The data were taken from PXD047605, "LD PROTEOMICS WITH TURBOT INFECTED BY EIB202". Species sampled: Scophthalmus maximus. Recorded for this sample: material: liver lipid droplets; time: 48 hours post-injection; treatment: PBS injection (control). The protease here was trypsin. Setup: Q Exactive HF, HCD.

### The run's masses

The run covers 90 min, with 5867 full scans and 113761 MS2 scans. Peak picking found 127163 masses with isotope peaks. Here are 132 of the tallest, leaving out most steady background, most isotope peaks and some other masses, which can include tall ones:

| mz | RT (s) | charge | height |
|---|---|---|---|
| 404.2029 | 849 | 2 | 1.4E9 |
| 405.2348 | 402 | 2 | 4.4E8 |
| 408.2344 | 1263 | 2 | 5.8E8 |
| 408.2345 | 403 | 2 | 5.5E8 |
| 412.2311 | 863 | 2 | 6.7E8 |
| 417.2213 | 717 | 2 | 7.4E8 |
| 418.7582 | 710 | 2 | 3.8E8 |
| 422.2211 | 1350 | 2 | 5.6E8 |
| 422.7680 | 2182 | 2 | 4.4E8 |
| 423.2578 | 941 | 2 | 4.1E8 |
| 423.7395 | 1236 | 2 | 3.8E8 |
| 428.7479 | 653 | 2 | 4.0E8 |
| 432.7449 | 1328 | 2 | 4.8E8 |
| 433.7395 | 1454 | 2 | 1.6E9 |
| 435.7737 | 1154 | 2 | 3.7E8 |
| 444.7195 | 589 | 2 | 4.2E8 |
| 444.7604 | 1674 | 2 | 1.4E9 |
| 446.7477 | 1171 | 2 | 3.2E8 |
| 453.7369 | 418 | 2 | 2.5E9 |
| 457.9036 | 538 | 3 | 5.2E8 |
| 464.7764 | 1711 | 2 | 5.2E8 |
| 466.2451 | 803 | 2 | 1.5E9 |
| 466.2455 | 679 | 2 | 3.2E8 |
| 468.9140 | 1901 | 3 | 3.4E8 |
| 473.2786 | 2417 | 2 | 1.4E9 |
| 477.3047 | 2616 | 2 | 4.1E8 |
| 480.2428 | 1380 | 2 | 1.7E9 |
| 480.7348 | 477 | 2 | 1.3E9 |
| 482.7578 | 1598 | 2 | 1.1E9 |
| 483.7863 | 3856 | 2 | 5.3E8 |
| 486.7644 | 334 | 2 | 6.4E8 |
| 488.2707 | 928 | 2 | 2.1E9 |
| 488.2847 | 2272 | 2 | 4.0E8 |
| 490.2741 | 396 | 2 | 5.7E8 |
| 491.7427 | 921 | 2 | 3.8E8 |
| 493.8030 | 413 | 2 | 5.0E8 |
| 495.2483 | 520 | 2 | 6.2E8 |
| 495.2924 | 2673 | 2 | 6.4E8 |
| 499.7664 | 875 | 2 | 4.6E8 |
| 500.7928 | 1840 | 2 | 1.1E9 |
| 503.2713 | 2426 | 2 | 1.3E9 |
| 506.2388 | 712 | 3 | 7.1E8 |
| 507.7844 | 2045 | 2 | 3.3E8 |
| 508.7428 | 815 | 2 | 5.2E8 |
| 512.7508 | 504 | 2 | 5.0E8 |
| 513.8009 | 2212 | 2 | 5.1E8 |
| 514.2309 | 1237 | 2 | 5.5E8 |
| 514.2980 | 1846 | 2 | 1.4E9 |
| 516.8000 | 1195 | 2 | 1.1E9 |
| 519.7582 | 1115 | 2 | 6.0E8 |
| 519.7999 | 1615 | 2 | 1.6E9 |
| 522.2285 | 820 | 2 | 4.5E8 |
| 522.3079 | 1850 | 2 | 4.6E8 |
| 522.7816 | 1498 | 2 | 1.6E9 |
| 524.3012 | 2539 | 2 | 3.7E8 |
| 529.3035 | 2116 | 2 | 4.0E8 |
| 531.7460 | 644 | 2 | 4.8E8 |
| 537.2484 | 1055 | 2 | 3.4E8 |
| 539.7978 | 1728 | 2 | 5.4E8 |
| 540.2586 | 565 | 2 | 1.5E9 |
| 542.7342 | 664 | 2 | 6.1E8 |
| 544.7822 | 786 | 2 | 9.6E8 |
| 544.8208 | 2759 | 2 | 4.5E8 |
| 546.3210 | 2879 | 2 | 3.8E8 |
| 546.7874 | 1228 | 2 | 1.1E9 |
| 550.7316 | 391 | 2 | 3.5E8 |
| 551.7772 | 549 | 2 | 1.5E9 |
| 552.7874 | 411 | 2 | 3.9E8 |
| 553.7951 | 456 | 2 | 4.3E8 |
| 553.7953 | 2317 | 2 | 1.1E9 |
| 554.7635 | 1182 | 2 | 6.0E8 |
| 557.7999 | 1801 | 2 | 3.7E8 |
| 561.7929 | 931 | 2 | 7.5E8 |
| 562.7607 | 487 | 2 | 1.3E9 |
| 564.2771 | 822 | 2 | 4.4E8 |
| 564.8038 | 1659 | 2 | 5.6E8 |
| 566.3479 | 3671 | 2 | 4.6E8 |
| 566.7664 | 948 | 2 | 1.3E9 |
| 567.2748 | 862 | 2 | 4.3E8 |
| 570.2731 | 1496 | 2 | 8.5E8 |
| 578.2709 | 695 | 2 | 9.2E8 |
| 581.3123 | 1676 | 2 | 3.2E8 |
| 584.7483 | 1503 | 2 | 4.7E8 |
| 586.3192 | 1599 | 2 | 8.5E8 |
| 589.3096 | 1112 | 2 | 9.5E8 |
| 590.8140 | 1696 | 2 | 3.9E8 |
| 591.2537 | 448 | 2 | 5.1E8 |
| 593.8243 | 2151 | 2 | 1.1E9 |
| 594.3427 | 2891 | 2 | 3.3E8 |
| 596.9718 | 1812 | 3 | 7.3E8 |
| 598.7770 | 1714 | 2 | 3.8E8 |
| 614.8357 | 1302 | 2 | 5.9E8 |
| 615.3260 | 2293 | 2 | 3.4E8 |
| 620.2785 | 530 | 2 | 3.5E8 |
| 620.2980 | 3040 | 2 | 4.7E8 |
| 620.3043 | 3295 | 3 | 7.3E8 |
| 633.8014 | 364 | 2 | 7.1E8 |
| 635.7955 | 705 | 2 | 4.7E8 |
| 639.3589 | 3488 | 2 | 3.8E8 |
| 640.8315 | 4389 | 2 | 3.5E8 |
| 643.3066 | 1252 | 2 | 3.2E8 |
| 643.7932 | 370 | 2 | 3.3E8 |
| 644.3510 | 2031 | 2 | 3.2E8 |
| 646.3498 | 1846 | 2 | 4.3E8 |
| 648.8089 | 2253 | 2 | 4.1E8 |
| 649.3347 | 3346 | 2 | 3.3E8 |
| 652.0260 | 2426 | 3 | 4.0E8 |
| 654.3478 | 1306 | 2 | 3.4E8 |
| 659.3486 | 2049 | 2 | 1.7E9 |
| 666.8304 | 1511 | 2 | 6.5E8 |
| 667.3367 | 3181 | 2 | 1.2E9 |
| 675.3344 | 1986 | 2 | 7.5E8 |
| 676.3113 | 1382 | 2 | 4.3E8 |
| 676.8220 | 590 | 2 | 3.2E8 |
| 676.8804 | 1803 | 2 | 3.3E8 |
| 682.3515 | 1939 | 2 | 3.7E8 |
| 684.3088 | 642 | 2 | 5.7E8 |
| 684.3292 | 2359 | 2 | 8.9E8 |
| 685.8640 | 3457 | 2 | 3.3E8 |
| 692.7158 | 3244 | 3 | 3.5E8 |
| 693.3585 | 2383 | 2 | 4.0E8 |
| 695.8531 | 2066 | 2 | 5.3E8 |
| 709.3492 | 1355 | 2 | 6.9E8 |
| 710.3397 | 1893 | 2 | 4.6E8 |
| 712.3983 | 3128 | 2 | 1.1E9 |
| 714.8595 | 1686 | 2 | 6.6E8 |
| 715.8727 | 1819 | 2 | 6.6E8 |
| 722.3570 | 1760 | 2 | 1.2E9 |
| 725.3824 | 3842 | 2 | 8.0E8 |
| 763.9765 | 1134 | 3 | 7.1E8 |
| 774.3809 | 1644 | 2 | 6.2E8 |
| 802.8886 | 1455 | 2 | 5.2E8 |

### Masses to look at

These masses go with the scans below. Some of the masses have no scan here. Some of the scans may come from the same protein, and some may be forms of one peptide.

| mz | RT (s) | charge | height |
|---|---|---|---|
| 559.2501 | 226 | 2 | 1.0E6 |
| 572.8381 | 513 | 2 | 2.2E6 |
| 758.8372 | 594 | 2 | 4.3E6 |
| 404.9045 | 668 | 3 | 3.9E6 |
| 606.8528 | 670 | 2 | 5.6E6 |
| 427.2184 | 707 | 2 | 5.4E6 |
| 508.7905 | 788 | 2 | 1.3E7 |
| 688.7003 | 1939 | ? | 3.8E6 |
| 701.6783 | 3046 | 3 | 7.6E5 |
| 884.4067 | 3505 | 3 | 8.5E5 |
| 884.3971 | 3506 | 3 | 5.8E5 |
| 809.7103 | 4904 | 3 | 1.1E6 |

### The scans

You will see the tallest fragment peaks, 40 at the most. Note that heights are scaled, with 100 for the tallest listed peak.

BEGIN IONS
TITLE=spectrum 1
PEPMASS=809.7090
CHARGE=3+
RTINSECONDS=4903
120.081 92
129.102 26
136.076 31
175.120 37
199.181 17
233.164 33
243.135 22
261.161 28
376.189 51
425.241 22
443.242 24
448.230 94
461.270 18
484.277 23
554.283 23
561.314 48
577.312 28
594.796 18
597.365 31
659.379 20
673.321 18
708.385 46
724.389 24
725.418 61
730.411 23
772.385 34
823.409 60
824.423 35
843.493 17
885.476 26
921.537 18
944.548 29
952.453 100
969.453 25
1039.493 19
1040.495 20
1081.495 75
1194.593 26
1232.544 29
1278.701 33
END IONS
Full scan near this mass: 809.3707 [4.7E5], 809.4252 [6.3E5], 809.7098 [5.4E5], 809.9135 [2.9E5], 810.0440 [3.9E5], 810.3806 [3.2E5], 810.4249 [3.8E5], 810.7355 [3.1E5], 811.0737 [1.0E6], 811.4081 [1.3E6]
Candidate: IFDIGLGDDDGNLEEDFISWR picked at isotope +1
Assignment confidence: 0.98
Matched peaks: y7 952.45; y3 448.23; imm. F 120.08; y8 1081.50; y6 823.41; b3 376.19; y4 561.31; y5 708.39; y1 175.12; a2 233.16; b12 1232.54; b2 261.16; y9 1194.59; int LE 243.14; b6 659.38

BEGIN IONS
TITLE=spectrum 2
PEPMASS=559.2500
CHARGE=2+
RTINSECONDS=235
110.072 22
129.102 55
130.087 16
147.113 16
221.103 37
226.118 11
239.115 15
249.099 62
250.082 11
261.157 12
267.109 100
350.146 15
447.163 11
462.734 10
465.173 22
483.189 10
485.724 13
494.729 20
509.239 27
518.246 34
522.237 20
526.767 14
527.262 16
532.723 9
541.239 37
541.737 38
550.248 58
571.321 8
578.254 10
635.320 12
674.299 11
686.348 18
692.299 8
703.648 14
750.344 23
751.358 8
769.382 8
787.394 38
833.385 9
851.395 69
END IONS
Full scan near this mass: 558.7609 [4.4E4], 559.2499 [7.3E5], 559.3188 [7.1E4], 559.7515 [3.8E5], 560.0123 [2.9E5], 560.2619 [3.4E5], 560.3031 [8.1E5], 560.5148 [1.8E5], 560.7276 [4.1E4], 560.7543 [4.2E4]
Candidate: EHTDINM(ox)NK
Assignment confidence: 0.99
Matched peaks: b2 267.11; y7 851.40; b2-H2O 249.10; precursor-H2O^2 550.25; y1-H2O 129.10; y7-CH4SO 787.39; y6 750.34; b4-H2O 465.17; imm. H 110.07; y4 522.24; y8^2 494.73; y6-CH4SO 686.35; y1 147.11; y1-NH3 130.09; a2 239.12; b3-H2O 350.15; y8-H2O^2 485.72; y5 635.32; y2 261.16; b5-H2O 578.25; y8-CH4SO^2 462.73; b4 483.19; y7-H2O 833.39; b6-H2O 692.30; y5-CH4SO 571.32

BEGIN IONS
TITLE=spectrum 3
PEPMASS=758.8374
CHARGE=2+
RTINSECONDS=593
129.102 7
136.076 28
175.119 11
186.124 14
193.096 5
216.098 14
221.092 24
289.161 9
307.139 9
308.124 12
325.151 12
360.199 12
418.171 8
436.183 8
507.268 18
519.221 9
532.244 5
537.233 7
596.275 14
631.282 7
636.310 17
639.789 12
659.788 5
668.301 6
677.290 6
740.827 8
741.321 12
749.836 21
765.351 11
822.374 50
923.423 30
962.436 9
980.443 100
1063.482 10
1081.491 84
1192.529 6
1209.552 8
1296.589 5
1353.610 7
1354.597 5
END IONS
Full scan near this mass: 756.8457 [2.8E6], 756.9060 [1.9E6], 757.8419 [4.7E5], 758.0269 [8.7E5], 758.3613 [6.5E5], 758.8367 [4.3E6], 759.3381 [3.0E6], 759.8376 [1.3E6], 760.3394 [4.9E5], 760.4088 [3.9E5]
Candidate: YGSQTGTGEEFANR
Assignment confidence: 0.99
Matched peaks: y9 980.44; y10 1081.49; y7 822.37; y8 923.42; imm. Y 136.08; b2 221.09; precursor-H2O^2 749.84; y4 507.27; y5 636.31; int SQ 216.10; y11-H2O^2 596.28; y3 360.20; y12-H2O^2 639.79; b3 308.12; y1 175.12; y6 765.35; y10-H2O 1063.48; b5-H2O 519.22; y9-H2O 962.44; y2 289.16; b4-H2O 418.17; y11 1209.55; b4 436.18; y13 1353.61; b5 537.23; y11-NH3 1192.53; y13-H2O^2 668.30; b7-H2O 677.29; y12 1296.59; a2 193.10; y10-H2O^2 532.24

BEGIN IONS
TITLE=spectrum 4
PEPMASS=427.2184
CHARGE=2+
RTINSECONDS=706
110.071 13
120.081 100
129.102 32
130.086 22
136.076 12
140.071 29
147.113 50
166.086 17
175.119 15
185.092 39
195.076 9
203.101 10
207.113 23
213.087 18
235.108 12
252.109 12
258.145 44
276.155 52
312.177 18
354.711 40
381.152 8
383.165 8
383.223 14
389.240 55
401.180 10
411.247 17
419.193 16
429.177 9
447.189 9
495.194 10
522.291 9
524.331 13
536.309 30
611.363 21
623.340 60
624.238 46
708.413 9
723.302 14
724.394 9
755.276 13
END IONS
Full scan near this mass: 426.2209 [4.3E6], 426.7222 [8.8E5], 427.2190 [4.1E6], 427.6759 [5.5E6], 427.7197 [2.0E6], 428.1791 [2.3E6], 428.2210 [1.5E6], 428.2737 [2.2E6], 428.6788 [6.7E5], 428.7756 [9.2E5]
Candidate: ETSFIEK
Assignment confidence: 0.99
Matched peaks: imm. F 120.08; y5 623.34; y3 389.24; y2 276.16; y1 147.11; y2-H2O 258.15; y1-H2O 129.10; y4 536.31; int SF-CO 207.11; y1-NH3 130.09; y5^2 312.18; b2-H2O 213.09; int SF 235.11; a2 203.10; b4-H2O 447.19; y6 724.39

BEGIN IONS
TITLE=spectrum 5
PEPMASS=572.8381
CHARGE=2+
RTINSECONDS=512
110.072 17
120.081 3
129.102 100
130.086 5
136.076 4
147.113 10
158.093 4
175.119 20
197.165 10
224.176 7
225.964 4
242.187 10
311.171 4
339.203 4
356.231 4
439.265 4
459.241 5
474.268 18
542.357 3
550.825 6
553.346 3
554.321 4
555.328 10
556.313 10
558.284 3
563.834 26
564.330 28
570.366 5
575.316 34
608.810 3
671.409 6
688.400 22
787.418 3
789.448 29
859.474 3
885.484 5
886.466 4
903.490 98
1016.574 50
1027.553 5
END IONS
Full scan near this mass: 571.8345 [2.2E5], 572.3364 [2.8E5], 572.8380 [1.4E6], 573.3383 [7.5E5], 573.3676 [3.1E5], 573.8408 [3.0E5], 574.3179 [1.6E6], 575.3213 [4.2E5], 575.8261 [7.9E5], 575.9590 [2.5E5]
Candidate: KLNTLTPTTR
Assignment confidence: 0.99
Matched peaks: y8 903.49; y9 1016.57; y5 575.32; y7 789.45; precursor-NH3^2 564.33; precursor-H2O^2 563.83; y6 688.40; y1 175.12; y4 474.27; b2 242.19; b2-H2O 224.18; b6 671.41; b5 570.37; y8-H2O 885.48; b4-H2O 439.27; b3 356.23; y1-NH3 158.09; b3-NH3 339.20; y8-NH3 886.47; y5-NH3 558.28

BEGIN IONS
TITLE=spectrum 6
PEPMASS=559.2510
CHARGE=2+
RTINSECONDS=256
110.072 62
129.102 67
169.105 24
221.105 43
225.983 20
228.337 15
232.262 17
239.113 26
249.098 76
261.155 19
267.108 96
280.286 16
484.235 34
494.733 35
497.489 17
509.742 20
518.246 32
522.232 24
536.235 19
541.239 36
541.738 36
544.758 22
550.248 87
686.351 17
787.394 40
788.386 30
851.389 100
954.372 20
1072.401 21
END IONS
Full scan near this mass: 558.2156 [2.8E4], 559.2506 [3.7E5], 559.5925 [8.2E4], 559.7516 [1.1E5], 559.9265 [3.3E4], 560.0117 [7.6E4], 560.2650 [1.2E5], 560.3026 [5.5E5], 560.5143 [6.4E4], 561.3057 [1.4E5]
Same precursor as scan 2 and at about the same time. The peaks in common include scan 2's b2, y2, y4, y7 and y8^2.
Candidate: EHTDINM(ox)NK
Assignment confidence: 0.99
Matched peaks: y7 851.39; b2 267.11; precursor-H2O^2 550.25; b2-H2O 249.10; y1-H2O 129.10; imm. H 110.07; y7-CH4SO 787.39; y8^2 494.73; a2 239.11; y4 522.23; y2 261.16

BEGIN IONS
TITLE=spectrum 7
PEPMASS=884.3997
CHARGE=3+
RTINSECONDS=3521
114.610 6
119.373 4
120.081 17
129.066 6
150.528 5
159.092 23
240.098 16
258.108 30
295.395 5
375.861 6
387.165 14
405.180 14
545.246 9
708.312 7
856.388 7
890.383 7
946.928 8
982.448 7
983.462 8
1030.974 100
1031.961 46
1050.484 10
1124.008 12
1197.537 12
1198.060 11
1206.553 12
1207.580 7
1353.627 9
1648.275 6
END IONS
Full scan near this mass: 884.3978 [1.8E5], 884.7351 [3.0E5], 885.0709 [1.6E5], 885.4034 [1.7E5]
Candidate: EQFWPAIC(cam)EHFGVEASGDESSIR
Assignment confidence: 0.90
Matched peaks: y19^2 1030.97; b2 258.11; imm. W 159.09; imm. F 120.08; b2-H2O 240.10; b3-H2O 387.17; b3 405.18; y12 1206.55; y20^2 1124.01; y21^2 1197.54; y10 1050.48; y13 1353.63; y17^2 946.93; y18^2 982.45; y16^2 890.38; int PAIC(cam)EH 708.31

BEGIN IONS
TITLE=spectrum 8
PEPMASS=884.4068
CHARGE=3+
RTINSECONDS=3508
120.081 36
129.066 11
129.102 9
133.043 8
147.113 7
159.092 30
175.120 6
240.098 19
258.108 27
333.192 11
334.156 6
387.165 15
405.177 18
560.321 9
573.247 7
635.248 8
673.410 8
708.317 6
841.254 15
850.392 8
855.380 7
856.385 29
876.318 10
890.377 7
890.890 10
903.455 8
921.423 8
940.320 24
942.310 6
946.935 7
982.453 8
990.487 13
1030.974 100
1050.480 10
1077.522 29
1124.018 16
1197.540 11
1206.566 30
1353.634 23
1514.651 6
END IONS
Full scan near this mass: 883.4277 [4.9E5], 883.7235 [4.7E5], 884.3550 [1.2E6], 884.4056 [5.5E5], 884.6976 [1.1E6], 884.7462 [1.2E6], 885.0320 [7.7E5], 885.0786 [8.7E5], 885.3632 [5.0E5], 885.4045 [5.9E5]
The same precursor as scan 7 and at about the same time. Shared peaks include that scan's y12, y13, y16^2, y17^2, y18^2, y19^2, y20^2 and y21^2.
Candidate: EQFWPAIC(cam)EHFGVEASGDESSIR
Assignment confidence: 0.90
Matched peaks: y19^2 1030.97; imm. F 120.08; imm. W 159.09; y12 1206.57; b2 258.11; y13 1353.63; b2-H2O 240.10; b3 405.18; y20^2 1124.02; b3-H2O 387.17; y21^2 1197.54; y10 1050.48; y18^2 982.45; y9 921.42; y8 850.39; imm. C(cam) 133.04; b4-H2O 573.25; y17^2 946.94; y16^2 890.38; y1 175.12; int PAIC(cam)EH 708.32; int FW 334.16
Likely co-fragmented peptide: AC(cam)M(ox)EEGM(ox)VPTC(cam)FESSDDLGGLWK (3+), giving y1 147.11; y2 333.19; y5 560.32; y6 673.41; b7 841.25; y8 903.46; b8 940.32; y9 990.49; y10 1077.52

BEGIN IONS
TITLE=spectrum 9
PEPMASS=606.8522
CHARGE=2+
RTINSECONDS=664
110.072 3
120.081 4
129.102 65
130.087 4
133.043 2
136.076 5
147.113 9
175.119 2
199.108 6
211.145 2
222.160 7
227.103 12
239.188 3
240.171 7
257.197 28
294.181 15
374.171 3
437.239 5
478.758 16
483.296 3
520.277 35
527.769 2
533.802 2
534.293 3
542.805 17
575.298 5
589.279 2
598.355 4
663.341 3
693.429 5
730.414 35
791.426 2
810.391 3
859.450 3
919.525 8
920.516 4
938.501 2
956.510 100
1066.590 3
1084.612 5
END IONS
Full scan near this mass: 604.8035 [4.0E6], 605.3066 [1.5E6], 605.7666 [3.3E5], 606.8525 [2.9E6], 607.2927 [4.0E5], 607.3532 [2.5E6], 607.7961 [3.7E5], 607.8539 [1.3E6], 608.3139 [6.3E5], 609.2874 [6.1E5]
Candidate: KKPEPIPEFK
Assignment confidence: 0.99
Matched peaks: y8 956.51; y1-H2O 129.10; y4 520.28; y6 730.41; b2 257.20; y9^2 542.81; y8^2 478.76; y2 294.18; int PE 227.10; y1 147.11; b8 919.53; b2-NH3 240.17; int PE-CO 199.11; int PEPI 437.24; y9 1084.61; b6 693.43; imm. F 120.08; y1-NH3 130.09; b9 1066.59; b4 483.30; y7 859.45; b2-H2O 239.19; int PEF 374.17; y9-NH3^2 534.29; y8-H2O 938.50; int PI 211.15; b9^2 533.80

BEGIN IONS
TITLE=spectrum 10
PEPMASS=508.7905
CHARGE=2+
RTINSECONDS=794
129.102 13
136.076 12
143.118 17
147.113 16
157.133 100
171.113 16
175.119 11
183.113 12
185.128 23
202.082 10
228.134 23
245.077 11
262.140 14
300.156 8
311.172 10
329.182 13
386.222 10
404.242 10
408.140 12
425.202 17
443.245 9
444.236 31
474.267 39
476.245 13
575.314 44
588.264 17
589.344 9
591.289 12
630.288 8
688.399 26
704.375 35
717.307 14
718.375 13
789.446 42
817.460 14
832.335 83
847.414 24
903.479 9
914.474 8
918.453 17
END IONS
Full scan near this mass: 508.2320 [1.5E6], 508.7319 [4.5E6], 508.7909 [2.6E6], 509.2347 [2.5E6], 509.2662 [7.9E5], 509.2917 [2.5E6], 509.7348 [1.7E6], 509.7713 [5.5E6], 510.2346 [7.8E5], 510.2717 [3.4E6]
Compared with scan 5, the neutral mass is about 128.10 Da lighter. Shared peaks include that scan's y1, y4, y5, y6 and y7. Moved by the same mass: that scan's b3 to 228.13 (b2 here).
Candidate: LNTLTPTTR
Assignment confidence: 0.99
Matched peaks: y5 575.31; y7 789.45; y4 474.27; y6 688.40; b2 228.13; b3 329.18; y1 175.12; y7-H2O^2 386.22; b3-H2O 311.17; y8-H2O^2 443.25
Likely co-fragmented peptide: ALDEYYDK (2+), giving y1 147.11; b2 185.13; y2 262.14; b3 300.16; y3 425.20; y4 588.26; y5 717.31; y6 832.34

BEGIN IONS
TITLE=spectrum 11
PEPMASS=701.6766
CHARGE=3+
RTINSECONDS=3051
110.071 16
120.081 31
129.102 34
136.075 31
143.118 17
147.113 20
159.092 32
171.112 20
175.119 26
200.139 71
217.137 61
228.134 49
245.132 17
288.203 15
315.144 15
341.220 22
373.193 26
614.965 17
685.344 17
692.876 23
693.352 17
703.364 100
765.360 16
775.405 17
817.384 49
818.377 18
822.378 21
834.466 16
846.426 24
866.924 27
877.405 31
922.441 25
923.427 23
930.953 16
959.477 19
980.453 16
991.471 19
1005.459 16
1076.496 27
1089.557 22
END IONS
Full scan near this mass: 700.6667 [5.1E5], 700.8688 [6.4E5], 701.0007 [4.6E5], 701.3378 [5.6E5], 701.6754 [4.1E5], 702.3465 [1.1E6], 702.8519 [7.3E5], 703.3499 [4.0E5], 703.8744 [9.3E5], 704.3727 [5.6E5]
Compared with scan 3, the neutral mass is about 586.35 Da heavier. Recurring here: scan 3's y1, y6, y7, y8 and y9.
Candidate: NIIVFYGSQTGTGEEFANR
Assignment confidence: 0.90
Matched peaks: a2 200.14; b2 228.13; imm. Y 136.08; imm. F 120.08; y1 175.12; y8 923.43; b3 341.22; y7 822.38; y9 980.45; y6 765.36

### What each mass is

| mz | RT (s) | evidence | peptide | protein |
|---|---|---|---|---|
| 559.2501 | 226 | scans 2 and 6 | EHTDINM(ox)NK | POR |
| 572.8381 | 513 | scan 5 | KLNTLTPTTR | POR |
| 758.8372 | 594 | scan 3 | YGSQTGTGEEFANR | POR |
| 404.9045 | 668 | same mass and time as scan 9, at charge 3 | KKPEPIPEFK | POR |
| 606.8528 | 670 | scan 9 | KKPEPIPEFK | POR |
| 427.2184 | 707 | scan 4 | ETSFIEK | POR |
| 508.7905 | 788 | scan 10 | LNTLTPTTR | POR |
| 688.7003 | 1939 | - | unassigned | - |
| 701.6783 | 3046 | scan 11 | NIIVFYGSQTGTGEEFANR | POR |
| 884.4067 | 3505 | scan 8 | EQFWPAIC(cam)EHFGVEASGDESSIR | POR |
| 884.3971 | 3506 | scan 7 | EQFWPAIC(cam)EHFGVEASGDESSIR | POR |
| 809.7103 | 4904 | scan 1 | IFDIGLGDDDGNLEEDFISWR picked at isotope +1 | POR |

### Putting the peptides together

- Scans 1, 2, 3, 4, 5, 6, 7, 8, 9, 10 and 11: 9 peptides of NADPH--cytochrome P450 reductase (POR, A0A2U9B5W8). These scans cover residues 385-411, 418-436, 540-583 and 589-597 of its 1445 residues.